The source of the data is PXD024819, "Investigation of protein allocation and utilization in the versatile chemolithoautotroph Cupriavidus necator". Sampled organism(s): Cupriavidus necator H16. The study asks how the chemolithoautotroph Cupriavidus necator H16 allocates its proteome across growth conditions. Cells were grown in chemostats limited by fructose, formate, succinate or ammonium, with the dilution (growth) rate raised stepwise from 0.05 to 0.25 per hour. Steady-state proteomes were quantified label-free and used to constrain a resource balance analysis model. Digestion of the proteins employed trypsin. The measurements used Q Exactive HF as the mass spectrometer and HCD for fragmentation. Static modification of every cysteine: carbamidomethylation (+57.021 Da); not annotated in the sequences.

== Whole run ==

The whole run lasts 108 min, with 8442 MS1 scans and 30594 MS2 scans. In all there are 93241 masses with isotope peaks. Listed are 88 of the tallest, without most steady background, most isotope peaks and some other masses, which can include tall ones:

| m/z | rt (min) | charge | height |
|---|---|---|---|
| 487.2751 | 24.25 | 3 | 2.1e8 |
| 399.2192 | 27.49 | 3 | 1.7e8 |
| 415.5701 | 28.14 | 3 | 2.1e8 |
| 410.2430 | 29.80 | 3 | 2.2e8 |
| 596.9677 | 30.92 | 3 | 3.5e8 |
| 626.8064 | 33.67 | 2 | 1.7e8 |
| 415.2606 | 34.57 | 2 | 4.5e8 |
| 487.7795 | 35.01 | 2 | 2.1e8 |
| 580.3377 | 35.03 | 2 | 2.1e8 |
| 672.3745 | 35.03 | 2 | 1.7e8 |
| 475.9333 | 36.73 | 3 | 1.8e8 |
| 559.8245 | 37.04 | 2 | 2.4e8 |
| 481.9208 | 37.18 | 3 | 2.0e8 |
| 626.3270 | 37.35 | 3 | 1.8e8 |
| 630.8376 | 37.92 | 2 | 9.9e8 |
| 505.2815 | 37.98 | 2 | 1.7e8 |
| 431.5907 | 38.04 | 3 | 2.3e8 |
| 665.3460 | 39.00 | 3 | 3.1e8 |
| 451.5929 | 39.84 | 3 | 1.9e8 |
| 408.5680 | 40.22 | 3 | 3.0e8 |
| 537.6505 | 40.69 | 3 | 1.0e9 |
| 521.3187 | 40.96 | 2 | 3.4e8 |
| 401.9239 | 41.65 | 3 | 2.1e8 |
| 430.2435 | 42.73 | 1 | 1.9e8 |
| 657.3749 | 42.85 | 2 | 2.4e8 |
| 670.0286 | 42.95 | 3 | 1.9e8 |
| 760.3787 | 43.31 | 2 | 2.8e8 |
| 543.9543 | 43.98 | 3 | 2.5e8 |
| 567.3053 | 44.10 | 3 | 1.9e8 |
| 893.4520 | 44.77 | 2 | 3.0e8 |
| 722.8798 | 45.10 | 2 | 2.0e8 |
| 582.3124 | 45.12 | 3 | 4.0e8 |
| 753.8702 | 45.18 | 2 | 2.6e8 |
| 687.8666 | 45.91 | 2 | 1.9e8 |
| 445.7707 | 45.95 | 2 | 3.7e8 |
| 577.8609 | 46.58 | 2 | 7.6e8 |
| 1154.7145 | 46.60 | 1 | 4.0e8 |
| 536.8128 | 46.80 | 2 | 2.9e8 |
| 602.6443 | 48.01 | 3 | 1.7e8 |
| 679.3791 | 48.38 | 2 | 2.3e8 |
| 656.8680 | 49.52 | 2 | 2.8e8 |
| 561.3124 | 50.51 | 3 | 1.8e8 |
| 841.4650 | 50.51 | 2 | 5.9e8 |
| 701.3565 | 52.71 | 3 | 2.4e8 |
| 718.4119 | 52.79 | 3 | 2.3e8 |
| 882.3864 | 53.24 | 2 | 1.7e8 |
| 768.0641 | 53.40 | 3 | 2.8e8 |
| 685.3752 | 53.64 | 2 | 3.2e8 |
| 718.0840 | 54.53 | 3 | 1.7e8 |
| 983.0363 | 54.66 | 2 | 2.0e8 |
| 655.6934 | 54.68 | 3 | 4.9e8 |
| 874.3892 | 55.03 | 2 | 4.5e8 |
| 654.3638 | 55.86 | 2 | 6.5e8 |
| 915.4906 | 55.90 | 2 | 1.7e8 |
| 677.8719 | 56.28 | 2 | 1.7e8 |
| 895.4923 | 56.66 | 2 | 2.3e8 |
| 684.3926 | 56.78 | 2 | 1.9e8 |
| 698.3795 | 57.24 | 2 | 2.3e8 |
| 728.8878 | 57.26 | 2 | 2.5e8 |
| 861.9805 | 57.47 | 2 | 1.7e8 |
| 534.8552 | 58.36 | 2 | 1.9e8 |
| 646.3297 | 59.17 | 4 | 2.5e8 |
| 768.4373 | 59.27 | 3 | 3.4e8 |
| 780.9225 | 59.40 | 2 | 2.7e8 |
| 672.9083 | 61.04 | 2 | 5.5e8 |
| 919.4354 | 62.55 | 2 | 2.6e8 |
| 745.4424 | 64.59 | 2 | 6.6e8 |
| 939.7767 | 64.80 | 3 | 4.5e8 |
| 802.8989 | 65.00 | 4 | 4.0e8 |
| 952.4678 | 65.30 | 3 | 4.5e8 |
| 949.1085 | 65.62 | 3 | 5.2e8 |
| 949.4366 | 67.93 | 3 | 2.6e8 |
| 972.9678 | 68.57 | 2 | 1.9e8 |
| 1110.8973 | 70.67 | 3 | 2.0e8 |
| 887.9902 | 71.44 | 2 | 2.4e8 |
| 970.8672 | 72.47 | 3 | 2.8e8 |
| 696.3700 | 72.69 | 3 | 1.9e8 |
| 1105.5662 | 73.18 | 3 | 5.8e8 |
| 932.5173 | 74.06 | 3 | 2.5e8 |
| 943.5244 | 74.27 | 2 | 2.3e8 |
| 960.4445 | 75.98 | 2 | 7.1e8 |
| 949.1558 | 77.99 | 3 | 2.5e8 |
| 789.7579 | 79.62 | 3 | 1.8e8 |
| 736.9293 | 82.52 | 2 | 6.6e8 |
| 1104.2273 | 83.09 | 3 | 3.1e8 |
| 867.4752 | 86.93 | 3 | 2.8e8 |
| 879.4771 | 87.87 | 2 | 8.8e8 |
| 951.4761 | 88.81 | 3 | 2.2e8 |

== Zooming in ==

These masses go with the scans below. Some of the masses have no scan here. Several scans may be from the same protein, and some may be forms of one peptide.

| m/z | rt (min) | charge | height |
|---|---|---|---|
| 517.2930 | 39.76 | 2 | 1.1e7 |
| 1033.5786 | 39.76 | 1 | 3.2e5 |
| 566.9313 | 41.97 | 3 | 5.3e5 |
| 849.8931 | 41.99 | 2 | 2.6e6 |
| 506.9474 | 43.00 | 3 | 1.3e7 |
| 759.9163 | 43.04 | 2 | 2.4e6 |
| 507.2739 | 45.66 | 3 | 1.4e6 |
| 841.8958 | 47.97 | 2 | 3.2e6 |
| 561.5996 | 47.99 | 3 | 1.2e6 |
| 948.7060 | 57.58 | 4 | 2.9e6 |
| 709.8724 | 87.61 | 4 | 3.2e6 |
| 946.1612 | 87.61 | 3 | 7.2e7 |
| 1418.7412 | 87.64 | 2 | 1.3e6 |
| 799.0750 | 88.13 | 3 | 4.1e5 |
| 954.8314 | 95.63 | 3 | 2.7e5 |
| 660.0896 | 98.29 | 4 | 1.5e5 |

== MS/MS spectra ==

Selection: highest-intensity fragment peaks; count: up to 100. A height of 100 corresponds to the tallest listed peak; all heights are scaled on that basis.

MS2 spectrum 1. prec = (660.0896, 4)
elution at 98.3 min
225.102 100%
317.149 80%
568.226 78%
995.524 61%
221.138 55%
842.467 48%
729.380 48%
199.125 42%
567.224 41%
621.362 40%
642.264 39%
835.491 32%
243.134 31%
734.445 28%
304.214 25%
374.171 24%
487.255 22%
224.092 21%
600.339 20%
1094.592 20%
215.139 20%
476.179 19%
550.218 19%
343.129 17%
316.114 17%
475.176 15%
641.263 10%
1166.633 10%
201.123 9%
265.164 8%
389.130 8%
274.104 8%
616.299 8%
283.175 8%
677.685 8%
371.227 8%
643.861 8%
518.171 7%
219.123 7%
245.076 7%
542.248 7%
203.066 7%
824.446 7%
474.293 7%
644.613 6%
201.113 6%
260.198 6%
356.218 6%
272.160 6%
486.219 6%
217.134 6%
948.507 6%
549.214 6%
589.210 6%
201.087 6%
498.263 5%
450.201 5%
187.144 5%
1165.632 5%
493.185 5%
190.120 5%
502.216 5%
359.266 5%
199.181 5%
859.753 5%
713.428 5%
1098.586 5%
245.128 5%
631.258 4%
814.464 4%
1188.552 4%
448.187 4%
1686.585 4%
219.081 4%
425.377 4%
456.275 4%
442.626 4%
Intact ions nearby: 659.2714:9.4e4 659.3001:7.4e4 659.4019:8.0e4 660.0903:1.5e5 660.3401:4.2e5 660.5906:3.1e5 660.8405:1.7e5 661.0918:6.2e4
Candidate: LELPFELISDADEAVCTLFDVIK
Reliability: firm
Other candidates: none
Protein: thioredoxin-dependent peroxiredoxin (H16_A2269, Q0K9F5)
Labelled peaks: 260.198 is y2; 359.266 is y3; 474.293 is y4; 621.362 is y5; 734.445 is y6; 835.491 is y7; 995.524 is y8; 498.263 is y8^2; 1094.592 is y9; 1165.632 is y10; 243.134 is b2; 356.218 is b3; 600.339 is b5; 729.380 is b6; 842.467 is b7; 824.446 is b7-H2O; 215.139 is a2; 274.104 is internal-SDA; 316.114 is internal-ADE; 374.171 is internal-PFE; 389.130 is internal-SDAD; 487.255 is internal-ELPF

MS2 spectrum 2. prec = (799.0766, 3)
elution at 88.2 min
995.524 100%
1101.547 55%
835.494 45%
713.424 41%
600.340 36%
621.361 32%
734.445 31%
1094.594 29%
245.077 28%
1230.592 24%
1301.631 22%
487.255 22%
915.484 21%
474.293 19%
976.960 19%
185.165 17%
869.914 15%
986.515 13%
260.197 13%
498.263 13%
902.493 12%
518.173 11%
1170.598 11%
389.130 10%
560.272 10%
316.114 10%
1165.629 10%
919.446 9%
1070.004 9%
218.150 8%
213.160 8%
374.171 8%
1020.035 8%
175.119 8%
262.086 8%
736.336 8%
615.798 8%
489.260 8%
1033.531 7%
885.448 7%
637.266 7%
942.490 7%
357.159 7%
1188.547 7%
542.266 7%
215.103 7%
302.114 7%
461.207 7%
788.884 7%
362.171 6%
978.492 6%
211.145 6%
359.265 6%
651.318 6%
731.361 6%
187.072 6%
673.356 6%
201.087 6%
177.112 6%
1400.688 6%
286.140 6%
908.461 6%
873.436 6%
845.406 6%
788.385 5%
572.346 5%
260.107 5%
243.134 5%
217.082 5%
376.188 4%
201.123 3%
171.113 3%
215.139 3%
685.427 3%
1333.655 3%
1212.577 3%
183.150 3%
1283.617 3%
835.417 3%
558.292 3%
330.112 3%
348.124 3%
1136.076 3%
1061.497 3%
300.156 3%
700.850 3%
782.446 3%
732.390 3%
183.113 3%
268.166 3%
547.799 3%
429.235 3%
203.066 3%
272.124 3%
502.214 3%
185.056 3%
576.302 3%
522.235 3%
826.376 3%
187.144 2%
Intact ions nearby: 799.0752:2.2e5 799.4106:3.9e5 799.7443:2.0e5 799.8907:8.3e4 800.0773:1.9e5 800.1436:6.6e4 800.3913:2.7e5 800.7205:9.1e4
Compared with scan 1, this peptide measures about 242.12 Da lighter. The peaks in common include scan 1's y4, y5, y6, y7, y8, y8^2, y9 and y10. Moved by the same mass: that scan's b6 to 487.255 (b4 here), b7 to 600.340 (b5 here).
Candidate: LPFELISDADEAVCTLFDVIK
Reliability: good
Other candidates: none
Protein: thioredoxin-dependent peroxiredoxin (H16_A2269, Q0K9F5)
Labelled peaks: 260.197 is y2; 359.265 is y3; 474.293 is y4; 621.361 is y5; 734.445 is y6; 835.494 is y7; 995.524 is y8; 498.263 is y8^2; 1094.594 is y9; 547.799 is y9^2; 1165.629 is y10; 211.145 is b2; 487.255 is b4; 600.340 is b5; 713.424 is b6; 915.484 is b8; 986.515 is b9; 1101.547 is b10; 1230.592 is b11; 1301.631 is b12; 1400.688 is b13; 978.492 is y8-NH3; 489.260 is y8-H2O^2; 782.446 is b7-H2O; 1212.577 is b11-H2O; 1283.617 is b12-H2O; 183.150 is a2; 572.346 is a5; 685.427 is a6; 171.113 is internal-AV; 183.113 is internal-IS-H2O; 185.056 is internal-SD-H2O; 185.165 is internal-VI-CO; 187.072 is internal-DA; 187.144 is internal-TL-CO; 201.087 is internal-EA; 201.123 is internal-IS; 203.066 is internal-SD; 213.160 is internal-VI; 215.103 is internal-DV; 215.139 is internal-TL; 217.082 is internal-DE-CO; 243.134 is internal-EL; 245.077 is internal-DE; 260.107 is internal-VC; 262.086 is internal-CT; 300.156 is internal-EAV; 316.114 is internal-ADE; 362.171 is internal-FDV; 374.171 is internal-PFE; 376.188 is internal-LFD; 389.130 is internal-SDAD; 429.235 is internal-LISD; 522.235 is internal-CTLF

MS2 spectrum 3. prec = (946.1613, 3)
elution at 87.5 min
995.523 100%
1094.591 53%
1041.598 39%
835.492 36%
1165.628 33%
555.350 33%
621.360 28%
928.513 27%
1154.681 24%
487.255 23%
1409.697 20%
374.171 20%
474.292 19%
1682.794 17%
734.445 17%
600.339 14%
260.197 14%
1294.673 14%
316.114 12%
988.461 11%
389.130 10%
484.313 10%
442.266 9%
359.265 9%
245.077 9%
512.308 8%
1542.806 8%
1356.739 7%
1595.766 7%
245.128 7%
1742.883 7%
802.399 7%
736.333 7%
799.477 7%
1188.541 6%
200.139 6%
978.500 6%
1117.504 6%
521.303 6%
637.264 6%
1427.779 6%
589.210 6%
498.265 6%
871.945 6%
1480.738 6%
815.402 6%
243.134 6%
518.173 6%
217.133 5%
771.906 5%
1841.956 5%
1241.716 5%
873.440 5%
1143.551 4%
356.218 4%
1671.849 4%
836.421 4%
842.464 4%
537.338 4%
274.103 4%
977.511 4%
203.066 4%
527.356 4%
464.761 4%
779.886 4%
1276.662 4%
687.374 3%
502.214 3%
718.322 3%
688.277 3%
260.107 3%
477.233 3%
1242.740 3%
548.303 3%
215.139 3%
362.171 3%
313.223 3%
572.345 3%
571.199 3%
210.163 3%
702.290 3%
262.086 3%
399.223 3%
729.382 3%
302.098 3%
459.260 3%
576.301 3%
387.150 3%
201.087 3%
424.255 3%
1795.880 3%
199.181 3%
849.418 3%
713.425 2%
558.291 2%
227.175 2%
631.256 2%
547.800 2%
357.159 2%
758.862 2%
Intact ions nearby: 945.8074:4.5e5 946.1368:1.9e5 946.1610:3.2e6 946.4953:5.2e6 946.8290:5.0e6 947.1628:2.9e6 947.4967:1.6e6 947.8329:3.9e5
Relative to scan 1, the neutral mass is about 199.13 Da heavier. Shared peaks include scan 1's y4, y5, y6, y7, y8, y8^2, y9 and y10. Shifted by that mass: scan 1's b2 to 442.266 (b4 here), b3 to 555.350 (b5 here), b5 to 799.477 (b7 here), b6 to 928.513 (b8 here), b7 to 1041.598 (b9 here).
Candidate: AKLELPFELISDADEAVCTLFDVIK
Reliability: firm
Other candidates: none
Protein: thioredoxin-dependent peroxiredoxin (H16_A2269, Q0K9F5)
Labelled peaks: 260.197 is y2; 359.265 is y3; 474.292 is y4; 621.360 is y5; 734.445 is y6; 835.492 is y7; 995.523 is y8; 498.265 is y8^2; 1094.591 is y9; 547.800 is y9^2; 1165.628 is y10; 1294.673 is y11; 1409.697 is y12; 1480.738 is y13; 1595.766 is y14; 1682.794 is y15; 1795.880 is y16; 200.139 is b2; 313.223 is b3; 442.266 is b4; 555.350 is b5; 799.477 is b7; 928.513 is b8; 464.761 is b8^2; 1041.598 is b9; 521.303 is b9^2; 1154.681 is b10; 1241.716 is b11; 1356.739 is b12; 1427.779 is b13; 1542.806 is b14; 771.906 is b14^2; 1671.849 is b15; 836.421 is b15^2; 1742.883 is b16; 871.945 is b16^2; 1841.956 is b17; 977.511 is y8-H2O; 978.500 is y8-NH3; 1276.662 is y11-H2O; 424.255 is b4-H2O; 537.338 is b5-H2O; 527.356 is a5; 199.181 is internal-LI-CO; 201.087 is internal-EA; 203.066 is internal-SD; 215.139 is internal-TL; 217.133 is internal-PF-CO; 227.175 is internal-LI; 243.134 is internal-LE; 245.077 is internal-DE; 245.128 is internal-PF; 260.107 is internal-VC; 262.086 is internal-CT; 274.103 is internal-SDA; 302.098 is internal-DAD; 316.114 is internal-ADE; 356.218 is internal-LEL; 362.171 is internal-FDV; 374.171 is internal-PFE; 387.150 is internal-ADEA; 389.130 is internal-SDAD; 477.233 is internal-TLFD; 484.313 is internal-KLEL; 487.255 is internal-ELPF; 600.339 is internal-PFELI; 687.374 is internal-PFELIS; 548.303 is y9^2 M+1

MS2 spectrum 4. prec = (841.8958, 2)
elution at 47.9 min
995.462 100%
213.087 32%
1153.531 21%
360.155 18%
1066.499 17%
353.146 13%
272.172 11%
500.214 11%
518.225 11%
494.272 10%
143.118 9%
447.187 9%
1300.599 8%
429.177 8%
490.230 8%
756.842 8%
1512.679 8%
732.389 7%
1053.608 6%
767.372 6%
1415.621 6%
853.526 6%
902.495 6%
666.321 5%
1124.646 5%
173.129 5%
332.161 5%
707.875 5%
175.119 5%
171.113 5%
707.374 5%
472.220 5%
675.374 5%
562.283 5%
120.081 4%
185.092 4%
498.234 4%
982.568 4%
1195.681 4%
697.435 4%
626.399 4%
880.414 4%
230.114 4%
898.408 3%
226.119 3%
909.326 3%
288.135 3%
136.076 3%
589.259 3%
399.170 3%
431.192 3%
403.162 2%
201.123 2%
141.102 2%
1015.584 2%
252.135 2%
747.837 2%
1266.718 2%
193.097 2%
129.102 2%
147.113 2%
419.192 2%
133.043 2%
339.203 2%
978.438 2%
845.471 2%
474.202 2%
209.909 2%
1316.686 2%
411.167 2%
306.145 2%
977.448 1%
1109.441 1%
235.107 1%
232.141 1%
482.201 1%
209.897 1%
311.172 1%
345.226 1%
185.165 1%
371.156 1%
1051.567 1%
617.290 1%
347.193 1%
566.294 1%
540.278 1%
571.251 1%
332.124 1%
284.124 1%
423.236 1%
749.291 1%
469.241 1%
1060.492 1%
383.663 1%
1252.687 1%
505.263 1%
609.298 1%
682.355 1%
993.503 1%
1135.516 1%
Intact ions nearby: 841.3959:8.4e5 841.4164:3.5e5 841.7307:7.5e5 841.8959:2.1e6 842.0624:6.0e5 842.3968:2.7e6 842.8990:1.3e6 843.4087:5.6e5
Candidate: AVPDFSAPMTGDATFR
Reliability: firm
Other candidates: none
Protein: thioredoxin-dependent peroxiredoxin (H16_A2269, Q0K9F5)
Labelled peaks: 175.119 is y1; 423.236 is y3; 494.272 is y4; 609.298 is y5; 666.321 is y6; 767.372 is y7; 898.408 is y8; 995.462 is y9; 498.234 is y9^2; 1066.499 is y10; 1153.531 is y11; 1300.599 is y12; 1415.621 is y13; 1512.679 is y14; 756.842 is y14^2; 171.113 is b2; 617.290 is b6; 977.448 is y9-H2O; 978.438 is y9-NH3; 1135.516 is y11-H2O; 747.837 is y14-H2O^2; 143.118 is a2; 185.092 is internal-PD-CO; 213.087 is internal-PD; 235.107 is internal-FS; 288.135 is internal-FSA-H2O; 306.145 is internal-FSA; 360.155 is internal-PDF; 447.187 is internal-PDFS; 518.225 is internal-PDFSA; 120.081 is imm F

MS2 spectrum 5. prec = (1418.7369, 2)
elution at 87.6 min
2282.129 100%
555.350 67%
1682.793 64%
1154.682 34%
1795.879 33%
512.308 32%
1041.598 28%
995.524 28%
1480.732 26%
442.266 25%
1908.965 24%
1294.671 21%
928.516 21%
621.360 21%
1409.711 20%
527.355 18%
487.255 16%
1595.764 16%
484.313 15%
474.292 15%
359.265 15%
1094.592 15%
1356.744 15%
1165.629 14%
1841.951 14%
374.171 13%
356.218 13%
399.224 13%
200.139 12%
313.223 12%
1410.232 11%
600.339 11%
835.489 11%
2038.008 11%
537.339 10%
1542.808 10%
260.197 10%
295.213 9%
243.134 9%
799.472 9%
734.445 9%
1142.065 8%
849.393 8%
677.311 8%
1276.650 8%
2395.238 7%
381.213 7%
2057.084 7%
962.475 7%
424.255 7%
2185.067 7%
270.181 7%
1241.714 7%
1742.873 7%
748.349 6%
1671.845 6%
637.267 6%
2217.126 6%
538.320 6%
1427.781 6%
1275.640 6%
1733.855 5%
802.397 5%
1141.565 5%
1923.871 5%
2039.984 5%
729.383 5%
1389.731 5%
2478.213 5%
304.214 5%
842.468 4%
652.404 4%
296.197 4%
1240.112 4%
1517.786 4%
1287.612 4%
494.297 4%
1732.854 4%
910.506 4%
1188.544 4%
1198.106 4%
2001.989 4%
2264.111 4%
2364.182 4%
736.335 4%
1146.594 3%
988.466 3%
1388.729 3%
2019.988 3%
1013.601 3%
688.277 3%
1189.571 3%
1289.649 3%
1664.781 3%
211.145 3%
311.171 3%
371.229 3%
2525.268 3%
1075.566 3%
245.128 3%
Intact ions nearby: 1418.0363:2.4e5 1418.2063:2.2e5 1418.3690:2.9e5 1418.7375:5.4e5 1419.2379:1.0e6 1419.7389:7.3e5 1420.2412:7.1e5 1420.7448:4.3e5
The same neutral mass as scan 3, in a different charge state and at about the same time. Recurring here: scan 3's y9, y10, y11, y12, y13, y14, y15 and y16.
Candidate: AKLELPFELISDADEAVCTLFDVIK
Reliability: firm
Other candidates: none
Protein: thioredoxin-dependent peroxiredoxin (H16_A2269, Q0K9F5)
Labelled peaks: 260.197 is y2; 359.265 is y3; 474.292 is y4; 621.360 is y5; 734.445 is y6; 835.489 is y7; 995.524 is y8; 1094.592 is y9; 1165.629 is y10; 1294.671 is y11; 1409.711 is y12; 1480.732 is y13; 1595.764 is y14; 1682.793 is y15; 1795.879 is y16; 1908.965 is y17; 2038.008 is y18; 2185.067 is y19; 2282.129 is y20; 1141.565 is y20^2; 1198.106 is y21^2; 200.139 is b2; 313.223 is b3; 442.266 is b4; 555.350 is b5; 652.404 is b6; 799.472 is b7; 928.516 is b8; 1041.598 is b9; 1154.682 is b10; 1241.714 is b11; 1356.744 is b12; 1427.781 is b13; 1542.808 is b14; 1671.845 is b15; 1742.873 is b16; 1841.951 is b17; 2001.989 is b18; 2478.213 is b22; 1276.650 is y11-H2O; 1664.781 is y15-H2O; 2019.988 is y18-H2O; 2264.111 is y20-H2O; 295.213 is b3-H2O; 296.197 is b3-NH3; 424.255 is b4-H2O; 537.339 is b5-H2O; 538.320 is b5-NH3; 910.506 is b8-H2O; 527.355 is a5; 1013.601 is a9; 1410.232 is p-NH3^2; 211.145 is internal-LP; 243.134 is internal-LE; 245.128 is internal-PF; 356.218 is internal-LEL; 371.229 is internal-KLE; 374.171 is internal-PFE; 484.313 is internal-KLEL; 487.255 is internal-ELPF; 600.339 is internal-PFELI; 1142.065 is y20^2 M+1

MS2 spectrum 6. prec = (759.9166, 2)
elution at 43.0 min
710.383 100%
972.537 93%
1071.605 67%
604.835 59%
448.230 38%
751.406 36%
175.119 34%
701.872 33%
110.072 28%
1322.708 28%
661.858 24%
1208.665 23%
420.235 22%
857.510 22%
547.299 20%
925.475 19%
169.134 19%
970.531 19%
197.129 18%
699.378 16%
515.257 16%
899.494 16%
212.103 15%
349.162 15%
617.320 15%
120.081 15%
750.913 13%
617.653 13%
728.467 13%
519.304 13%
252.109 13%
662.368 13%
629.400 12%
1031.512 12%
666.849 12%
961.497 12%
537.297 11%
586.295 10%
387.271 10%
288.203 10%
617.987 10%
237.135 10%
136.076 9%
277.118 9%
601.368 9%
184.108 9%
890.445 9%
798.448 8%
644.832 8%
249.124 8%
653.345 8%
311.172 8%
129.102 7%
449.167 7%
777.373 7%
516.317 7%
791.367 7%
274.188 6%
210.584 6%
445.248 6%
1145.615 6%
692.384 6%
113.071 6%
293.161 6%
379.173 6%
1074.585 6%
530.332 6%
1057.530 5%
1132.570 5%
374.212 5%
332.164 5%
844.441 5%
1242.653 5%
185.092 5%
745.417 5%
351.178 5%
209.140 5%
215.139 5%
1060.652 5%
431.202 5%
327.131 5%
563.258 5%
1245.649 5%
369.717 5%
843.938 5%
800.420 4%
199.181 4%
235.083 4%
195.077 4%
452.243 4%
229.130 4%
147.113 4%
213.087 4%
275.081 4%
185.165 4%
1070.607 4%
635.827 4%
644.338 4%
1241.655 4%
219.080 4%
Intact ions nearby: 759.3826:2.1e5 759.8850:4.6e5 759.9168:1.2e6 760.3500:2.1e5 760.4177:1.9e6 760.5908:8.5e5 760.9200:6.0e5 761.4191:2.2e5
Candidate: VPNHVDEVLEIVR
Reliability: firm
Other candidates: none
Protein: thioredoxin-dependent peroxiredoxin (H16_A2269, Q0K9F5)
Labelled peaks: 175.119 is y1; 274.188 is y2; 387.271 is y3; 516.317 is y4; 629.400 is y5; 728.467 is y6; 857.510 is y7; 972.537 is y8; 1071.605 is y9; 1208.665 is y10; 604.835 is y10^2; 1322.708 is y11; 661.858 is y11^2; 710.383 is y12^2; 197.129 is b2; 311.172 is b3; 448.230 is b4; 547.299 is b5; 791.367 is b7; 890.445 is b8; 1132.570 is b10; 1245.649 is b11; 653.345 is y11-NH3^2; 701.872 is y12-NH3^2; 293.161 is b3-H2O; 431.202 is b4-NH3; 169.134 is a2; 420.235 is a4; 519.304 is a5; 750.913 is p-H2O^2; 751.406 is p-NH3^2; 184.108 is internal-PN-CO; 209.140 is internal-HV-CO; 212.103 is internal-PN; 237.135 is internal-HV; 252.109 is internal-NH; 349.162 is internal-PNH; 351.178 is internal-NHV; 563.258 is internal-PNHVD; 110.072 is imm H

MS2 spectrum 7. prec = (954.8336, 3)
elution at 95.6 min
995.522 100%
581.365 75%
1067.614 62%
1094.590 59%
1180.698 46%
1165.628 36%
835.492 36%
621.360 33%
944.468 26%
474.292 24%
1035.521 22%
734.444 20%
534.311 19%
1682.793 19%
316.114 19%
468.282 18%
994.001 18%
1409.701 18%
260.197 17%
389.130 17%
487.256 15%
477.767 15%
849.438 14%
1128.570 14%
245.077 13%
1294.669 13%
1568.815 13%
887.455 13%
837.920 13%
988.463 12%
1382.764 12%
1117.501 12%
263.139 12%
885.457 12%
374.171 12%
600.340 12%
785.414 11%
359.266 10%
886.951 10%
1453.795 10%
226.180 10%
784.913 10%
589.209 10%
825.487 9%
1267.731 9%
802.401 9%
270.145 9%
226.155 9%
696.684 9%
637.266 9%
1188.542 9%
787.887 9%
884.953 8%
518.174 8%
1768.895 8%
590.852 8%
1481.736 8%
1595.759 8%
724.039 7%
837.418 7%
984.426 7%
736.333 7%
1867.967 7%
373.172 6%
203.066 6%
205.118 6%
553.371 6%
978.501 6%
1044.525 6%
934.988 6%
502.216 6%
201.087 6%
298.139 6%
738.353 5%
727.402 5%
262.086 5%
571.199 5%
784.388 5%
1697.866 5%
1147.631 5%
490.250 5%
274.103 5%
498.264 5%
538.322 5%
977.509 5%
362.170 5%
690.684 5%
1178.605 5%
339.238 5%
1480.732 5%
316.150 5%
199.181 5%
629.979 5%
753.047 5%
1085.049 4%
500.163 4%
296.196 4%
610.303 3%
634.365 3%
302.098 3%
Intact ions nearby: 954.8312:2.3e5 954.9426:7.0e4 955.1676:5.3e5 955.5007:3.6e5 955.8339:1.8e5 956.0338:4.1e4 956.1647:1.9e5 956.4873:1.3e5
Candidate: [Delta:H(2)C(2)]-AKLELPFELISDADEAVCTLFDVIK
Reliability: speculative
Other candidates: none
Protein: thioredoxin-dependent peroxiredoxin (H16_A2269, Q0K9F5), if the peptide is right
Labelled peaks: 260.197 is y2; 359.266 is y3; 474.292 is y4; 621.360 is y5; 734.444 is y6; 835.492 is y7; 995.522 is y8; 498.264 is y8^2; 1094.590 is y9; 1165.628 is y10; 1294.669 is y11; 1409.701 is y12; 1480.732 is y13; 1595.759 is y14; 1682.793 is y15; 226.155 is b2; 339.238 is b3; 468.282 is b4; 581.365 is b5; 825.487 is b7; 477.767 is b8^2; 1067.614 is b9; 534.311 is b9^2; 1180.698 is b10; 590.852 is b10^2; 1267.731 is b11; 634.365 is b11^2; 1382.764 is b12; 1453.795 is b13; 727.402 is b13^2; 1568.815 is b14; 784.913 is b14^2; 1697.866 is b15; 849.438 is b15^2; 1768.895 is b16; 884.953 is b16^2; 1867.967 is b17; 977.509 is y8-H2O; 978.501 is y8-NH3; 553.371 is a5; 201.087 is internal-EA; 203.066 is internal-SD; 245.077 is internal-DE; 262.086 is internal-CT; 274.103 is internal-SDA; 298.139 is internal-ISD-H2O; 302.098 is internal-DAD; 316.114 is internal-ADE; 316.150 is internal-ISD; 362.170 is internal-FDV; 374.171 is internal-PFE; 389.130 is internal-SDAD; 487.256 is internal-ELPF; 600.340 is internal-PFELI; 785.414 is b14^2 M+1; 885.457 is b16^2 M+1; 1481.736 is y13 M+1

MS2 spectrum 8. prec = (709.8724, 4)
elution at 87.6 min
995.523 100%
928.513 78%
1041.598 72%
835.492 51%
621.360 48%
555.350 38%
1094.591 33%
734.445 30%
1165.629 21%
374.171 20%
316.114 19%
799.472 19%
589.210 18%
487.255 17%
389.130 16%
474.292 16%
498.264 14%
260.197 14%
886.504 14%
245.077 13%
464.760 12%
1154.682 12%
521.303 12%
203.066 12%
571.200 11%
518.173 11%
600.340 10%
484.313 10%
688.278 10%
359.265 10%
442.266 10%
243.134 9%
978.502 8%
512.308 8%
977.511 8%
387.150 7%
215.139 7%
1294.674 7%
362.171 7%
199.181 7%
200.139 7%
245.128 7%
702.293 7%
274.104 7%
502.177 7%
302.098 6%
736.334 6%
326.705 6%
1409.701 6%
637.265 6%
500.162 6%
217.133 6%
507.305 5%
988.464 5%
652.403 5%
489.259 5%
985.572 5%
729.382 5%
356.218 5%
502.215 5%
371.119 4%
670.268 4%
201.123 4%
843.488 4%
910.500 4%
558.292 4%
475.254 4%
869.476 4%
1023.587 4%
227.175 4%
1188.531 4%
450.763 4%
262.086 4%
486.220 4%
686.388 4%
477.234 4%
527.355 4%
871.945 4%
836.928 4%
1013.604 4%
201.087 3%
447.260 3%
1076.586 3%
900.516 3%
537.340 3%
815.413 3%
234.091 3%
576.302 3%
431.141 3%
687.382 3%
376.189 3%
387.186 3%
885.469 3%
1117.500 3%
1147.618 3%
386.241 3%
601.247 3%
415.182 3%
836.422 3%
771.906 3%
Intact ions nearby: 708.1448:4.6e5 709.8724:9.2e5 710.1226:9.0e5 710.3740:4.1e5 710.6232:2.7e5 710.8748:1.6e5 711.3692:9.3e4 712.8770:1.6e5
Same neutral mass as scan 5, at another charge and at about the same time. Shared peaks include scan 5's y5, y6, y7, y8, y9, y10, y11 and y12.
Candidate: AKLELPFELISDADEAVCTLFDVIK
Reliability: firm
Other candidates: none
Protein: thioredoxin-dependent peroxiredoxin (H16_A2269, Q0K9F5)
Labelled peaks: 260.197 is y2; 359.265 is y3; 474.292 is y4; 621.360 is y5; 734.445 is y6; 835.492 is y7; 995.523 is y8; 498.264 is y8^2; 1094.591 is y9; 1165.629 is y10; 1294.674 is y11; 1409.701 is y12; 200.139 is b2; 442.266 is b4; 555.350 is b5; 652.403 is b6; 326.705 is b6^2; 799.472 is b7; 928.513 is b8; 464.760 is b8^2; 1041.598 is b9; 521.303 is b9^2; 1154.682 is b10; 771.906 is b14^2; 836.422 is b15^2; 871.945 is b16^2; 977.511 is y8-H2O; 978.502 is y8-NH3; 489.259 is y8-H2O^2; 1076.586 is y9-H2O; 1147.618 is y10-H2O; 537.340 is b5-H2O; 910.500 is b8-H2O; 1023.587 is b9-H2O; 527.355 is a5; 900.516 is a8; 1013.604 is a9; 199.181 is internal-LI-CO; 201.087 is internal-EA; 201.123 is internal-IS; 203.066 is internal-SD; 215.139 is internal-TL; 217.133 is internal-PF-CO; 227.175 is internal-LI; 234.091 is internal-CT-CO; 243.134 is internal-LE; 245.077 is internal-DE; 245.128 is internal-PF; 262.086 is internal-CT; 274.104 is internal-SDA; 302.098 is internal-DAD; 316.114 is internal-ADE; 356.218 is internal-LEL; 362.171 is internal-FDV; 374.171 is internal-PFE; 376.189 is internal-LFD; 387.150 is internal-ADEA; 387.186 is internal-ISDA; 389.130 is internal-SDAD; 415.182 is internal-DEAV; 431.141 is internal-DADE; 475.254 is internal-LFDV; 477.234 is internal-TLFD; 484.313 is internal-KLEL; 487.255 is internal-ELPF; 600.340 is internal-PFELI; 836.928 is b15^2 M+1

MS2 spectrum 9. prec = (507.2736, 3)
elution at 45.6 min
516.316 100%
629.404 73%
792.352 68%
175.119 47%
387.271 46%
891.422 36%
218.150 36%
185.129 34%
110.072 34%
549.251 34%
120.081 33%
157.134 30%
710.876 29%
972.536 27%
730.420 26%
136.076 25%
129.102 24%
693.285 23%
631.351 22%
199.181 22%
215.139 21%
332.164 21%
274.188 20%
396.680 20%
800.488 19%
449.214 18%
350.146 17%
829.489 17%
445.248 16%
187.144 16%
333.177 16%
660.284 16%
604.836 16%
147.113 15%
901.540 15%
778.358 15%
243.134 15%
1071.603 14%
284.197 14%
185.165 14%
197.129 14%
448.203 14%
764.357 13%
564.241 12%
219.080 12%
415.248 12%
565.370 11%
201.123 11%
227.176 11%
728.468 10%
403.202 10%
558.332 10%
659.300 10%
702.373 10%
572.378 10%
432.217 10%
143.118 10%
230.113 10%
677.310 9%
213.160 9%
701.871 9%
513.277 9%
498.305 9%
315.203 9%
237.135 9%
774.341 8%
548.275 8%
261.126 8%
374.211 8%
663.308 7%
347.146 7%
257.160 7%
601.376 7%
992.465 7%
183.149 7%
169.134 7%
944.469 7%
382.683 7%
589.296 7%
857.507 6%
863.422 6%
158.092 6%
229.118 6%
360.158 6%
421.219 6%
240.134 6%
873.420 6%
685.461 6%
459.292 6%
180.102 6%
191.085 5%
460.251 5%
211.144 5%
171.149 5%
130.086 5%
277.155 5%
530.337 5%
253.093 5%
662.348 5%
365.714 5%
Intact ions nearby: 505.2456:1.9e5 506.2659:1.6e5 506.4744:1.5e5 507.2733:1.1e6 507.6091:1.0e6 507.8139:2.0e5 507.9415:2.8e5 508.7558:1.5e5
Against scan 6, this peptide measures about 0.98 Da heavier. Shared peaks include that scan's y3, y4, y5, y6, y7, y8, y9 and y10^2. Shifted by that mass, divided by the ion's charge: that scan's b4 to 449.214, b7 to 792.352, b8 to 891.422, y11^2 to 662.348, y12^2 to 710.876.
Candidate: VPN[Deamidated]HVDEVLEIVR
Reliability: firm
Other candidates: none
Protein: thioredoxin-dependent peroxiredoxin (H16_A2269, Q0K9F5)
Labelled peaks: 175.119 is y1; 274.188 is y2; 387.271 is y3; 516.316 is y4; 629.404 is y5; 315.203 is y5^2; 728.468 is y6; 857.507 is y7; 972.536 is y8; 1071.603 is y9; 604.836 is y10^2; 662.348 is y11^2; 710.876 is y12^2; 197.129 is b2; 449.214 is b4; 663.308 is b6; 792.352 is b7; 396.680 is b7^2; 891.422 is b8; 158.092 is y1-NH3; 257.160 is y2-NH3; 498.305 is y4-H2O; 701.871 is y12-H2O^2; 774.341 is b7-H2O; 169.134 is a2; 421.219 is a4; 764.357 is a7; 863.422 is a8; 185.165 is internal-VL-CO; 201.123 is internal-EV-CO; 213.160 is internal-VL; 215.139 is internal-LE-CO; 229.118 is internal-EV; 237.135 is internal-HV; 243.134 is internal-LE; 253.093 is internal-N[Deamidated]H; 350.146 is internal-PN[Deamidated]H; 564.241 is internal-PN[Deamidated]HVD; 693.285 is internal-PN[Deamidated]HVDE; 110.072 is imm H; 702.373 is y12-H2O^2 M+1

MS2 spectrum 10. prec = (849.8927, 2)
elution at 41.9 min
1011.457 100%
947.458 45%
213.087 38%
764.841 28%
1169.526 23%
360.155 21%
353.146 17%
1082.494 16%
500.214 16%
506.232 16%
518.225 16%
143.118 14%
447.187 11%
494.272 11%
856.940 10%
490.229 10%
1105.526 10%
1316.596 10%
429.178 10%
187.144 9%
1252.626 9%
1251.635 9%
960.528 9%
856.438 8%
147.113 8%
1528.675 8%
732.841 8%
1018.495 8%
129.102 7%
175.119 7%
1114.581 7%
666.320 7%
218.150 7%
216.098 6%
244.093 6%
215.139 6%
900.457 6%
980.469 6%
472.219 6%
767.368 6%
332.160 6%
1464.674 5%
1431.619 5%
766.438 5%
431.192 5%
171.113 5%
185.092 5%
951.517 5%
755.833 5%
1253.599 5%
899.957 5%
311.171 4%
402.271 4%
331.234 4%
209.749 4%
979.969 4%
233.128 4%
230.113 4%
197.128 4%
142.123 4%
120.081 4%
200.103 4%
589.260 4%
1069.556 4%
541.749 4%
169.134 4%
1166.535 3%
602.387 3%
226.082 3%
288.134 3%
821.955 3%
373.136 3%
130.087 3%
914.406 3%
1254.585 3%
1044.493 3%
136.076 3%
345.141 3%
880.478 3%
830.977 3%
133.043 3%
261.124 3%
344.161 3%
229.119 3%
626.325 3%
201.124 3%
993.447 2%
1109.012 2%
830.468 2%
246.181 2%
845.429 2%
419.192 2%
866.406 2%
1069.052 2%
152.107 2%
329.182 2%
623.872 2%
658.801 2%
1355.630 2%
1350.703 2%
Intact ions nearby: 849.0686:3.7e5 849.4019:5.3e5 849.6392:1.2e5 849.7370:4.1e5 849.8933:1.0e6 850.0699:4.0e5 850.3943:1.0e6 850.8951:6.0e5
Compared with scan 4, the neutral mass is about 15.99 Da heavier. Recurring here: that scan's b2, y1, y4, y6 and y7. Shifted by that mass, divided by the ion's charge: scan 4's y8 to 914.406, y9 to 1011.457, y9^2 to 506.232, y10 to 1082.494, y11 to 1169.526.
Candidate: AVPDFSAPM[Oxidation]TGDATFR
Reliability: firm
Other candidates: none
Protein: thioredoxin-dependent peroxiredoxin (H16_A2269, Q0K9F5)
Labelled peaks: 175.119 is y1; 494.272 is y4; 666.320 is y6; 767.368 is y7; 914.406 is y8; 1011.457 is y9; 506.232 is y9^2; 1082.494 is y10; 541.749 is y10^2; 1169.526 is y11; 1316.596 is y12; 658.801 is y12^2; 1431.619 is y13; 1528.675 is y14; 764.841 is y14^2; 171.113 is b2; 947.458 is y9-CH4SO; 993.447 is y9-H2O; 1018.495 is y10-CH4SO; 1105.526 is y11-CH4SO; 1464.674 is y14-CH4SO; 732.841 is y14-CH4SO^2; 755.833 is y14-H2O^2; 143.118 is a2; 244.093 is internal-GDA; 345.141 is internal-TGDA; 360.155 is internal-PDF; 447.187 is internal-PDFS; 518.225 is internal-PDFSA; 120.081 is imm F
Apparently also in the isolation window: LTNEECSPYTVHYAYDTVALAK, charge 3, m/z 849.07; its peaks: 147.113 is y1; 215.139 is b2; 218.150 is y2; 329.182 is b3; 331.234 is y3; 402.271 is y4; 602.387 is y6; 880.478 is y8; 951.517 is y9; 1114.581 is y10; 1251.635 is y11; 1350.703 is y12

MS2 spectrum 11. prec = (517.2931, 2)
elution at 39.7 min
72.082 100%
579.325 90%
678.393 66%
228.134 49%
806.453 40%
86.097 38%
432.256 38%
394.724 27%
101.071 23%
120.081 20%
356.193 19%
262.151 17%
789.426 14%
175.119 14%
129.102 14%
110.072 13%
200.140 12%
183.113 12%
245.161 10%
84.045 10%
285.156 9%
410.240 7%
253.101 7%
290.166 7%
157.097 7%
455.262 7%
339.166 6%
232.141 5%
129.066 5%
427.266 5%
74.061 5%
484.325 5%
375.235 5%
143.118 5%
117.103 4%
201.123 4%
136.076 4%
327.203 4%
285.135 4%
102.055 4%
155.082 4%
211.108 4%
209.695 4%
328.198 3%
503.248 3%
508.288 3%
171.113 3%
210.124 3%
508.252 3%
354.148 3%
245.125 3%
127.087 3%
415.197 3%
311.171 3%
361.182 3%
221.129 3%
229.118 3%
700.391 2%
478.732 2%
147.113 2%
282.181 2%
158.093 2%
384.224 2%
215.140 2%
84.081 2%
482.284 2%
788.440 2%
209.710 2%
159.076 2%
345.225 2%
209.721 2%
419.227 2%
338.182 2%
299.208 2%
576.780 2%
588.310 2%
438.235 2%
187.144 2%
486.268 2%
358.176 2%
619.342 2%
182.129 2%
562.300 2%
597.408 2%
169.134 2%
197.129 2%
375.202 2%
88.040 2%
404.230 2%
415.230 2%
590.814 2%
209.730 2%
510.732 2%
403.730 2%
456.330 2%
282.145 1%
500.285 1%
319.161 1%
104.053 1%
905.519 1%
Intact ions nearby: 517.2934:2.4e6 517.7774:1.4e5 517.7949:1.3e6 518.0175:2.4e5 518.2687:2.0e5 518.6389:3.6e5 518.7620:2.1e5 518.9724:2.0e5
Candidate: AGVQVFGISR
Reliability: firm
Other candidates: none
Protein: thioredoxin-dependent peroxiredoxin (H16_A2269, Q0K9F5)
Labelled peaks: 175.119 is y1; 262.151 is y2; 375.235 is y3; 432.256 is y4; 579.325 is y5; 290.166 is y5^2; 678.393 is y6; 806.453 is y7; 403.730 is y7^2; 905.519 is y8; 129.066 is b2; 228.134 is b3; 356.193 is b4; 455.262 is b5; 158.093 is y1-NH3; 245.125 is y2-NH3; 415.230 is y4-NH3; 562.300 is y5-NH3; 788.440 is y7-H2O; 789.426 is y7-NH3; 394.724 is y7-H2O^2; 210.124 is b3-H2O; 338.182 is b4-H2O; 339.166 is b4-NH3; 438.235 is b5-NH3; 101.071 is a2; 200.140 is a3; 328.198 is a4; 427.266 is a5; 508.288 is p-H2O^2; 129.102 is internal-GV-CO; 143.118 is internal-GI-CO; 157.097 is internal-GV; 171.113 is internal-GI; 183.113 is internal-IS-H2O; 201.123 is internal-IS; 285.156 is internal-GVQ; 327.203 is internal-VQV; 375.202 is internal-QVF; 384.224 is internal-GVQV; 72.082 is imm V; 84.045 is imm Q-NH3; 86.097 is imm L/I; 120.081 is imm F

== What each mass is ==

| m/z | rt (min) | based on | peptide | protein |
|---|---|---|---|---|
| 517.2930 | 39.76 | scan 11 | AGVQVFGISR | thioredoxin-dependent peroxiredoxin (Q0K9F5) |
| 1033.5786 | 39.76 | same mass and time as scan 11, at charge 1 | AGVQVFGISR | thioredoxin-dependent peroxiredoxin (Q0K9F5) |
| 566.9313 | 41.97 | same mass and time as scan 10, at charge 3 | AVPDFSAPM[Oxidation]TGDATFR | thioredoxin-dependent peroxiredoxin (Q0K9F5) |
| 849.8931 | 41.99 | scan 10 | AVPDFSAPM[Oxidation]TGDATFR | thioredoxin-dependent peroxiredoxin (Q0K9F5) |
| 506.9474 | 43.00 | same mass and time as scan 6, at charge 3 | VPNHVDEVLEIVR | thioredoxin-dependent peroxiredoxin (Q0K9F5) |
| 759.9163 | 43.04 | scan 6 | VPNHVDEVLEIVR | thioredoxin-dependent peroxiredoxin (Q0K9F5) |
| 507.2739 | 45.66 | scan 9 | VPN[Deamidated]HVDEVLEIVR | thioredoxin-dependent peroxiredoxin (Q0K9F5) |
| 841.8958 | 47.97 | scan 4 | AVPDFSAPMTGDATFR | thioredoxin-dependent peroxiredoxin (Q0K9F5) |
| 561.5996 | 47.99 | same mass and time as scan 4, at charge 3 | AVPDFSAPMTGDATFR | thioredoxin-dependent peroxiredoxin (Q0K9F5) |
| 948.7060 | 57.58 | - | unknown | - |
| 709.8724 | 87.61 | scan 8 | AKLELPFELISDADEAVCTLFDVIK | thioredoxin-dependent peroxiredoxin (Q0K9F5) |
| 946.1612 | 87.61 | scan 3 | AKLELPFELISDADEAVCTLFDVIK | thioredoxin-dependent peroxiredoxin (Q0K9F5) |
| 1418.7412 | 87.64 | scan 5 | AKLELPFELISDADEAVCTLFDVIK | thioredoxin-dependent peroxiredoxin (Q0K9F5) |
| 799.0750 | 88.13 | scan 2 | LPFELISDADEAVCTLFDVIK | thioredoxin-dependent peroxiredoxin (Q0K9F5) |
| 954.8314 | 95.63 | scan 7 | [Delta:H(2)C(2)]-AKLELPFELISDADEAVCTLFDVIK (only a guess) | thioredoxin-dependent peroxiredoxin (Q0K9F5), if the peptide is right |
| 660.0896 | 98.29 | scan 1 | LELPFELISDADEAVCTLFDVIK | thioredoxin-dependent peroxiredoxin (Q0K9F5) |

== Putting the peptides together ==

- Scans 1, 2, 3, 4, 5, 6, 8, 9, 10 and 11: 6 peptides of thioredoxin-dependent peroxiredoxin (H16_A2269, Q0K9F5). These scans cover residues 8-23, 62-71, 82-106 and 140-152 of its 154 residues. Scan 7 may belong here too.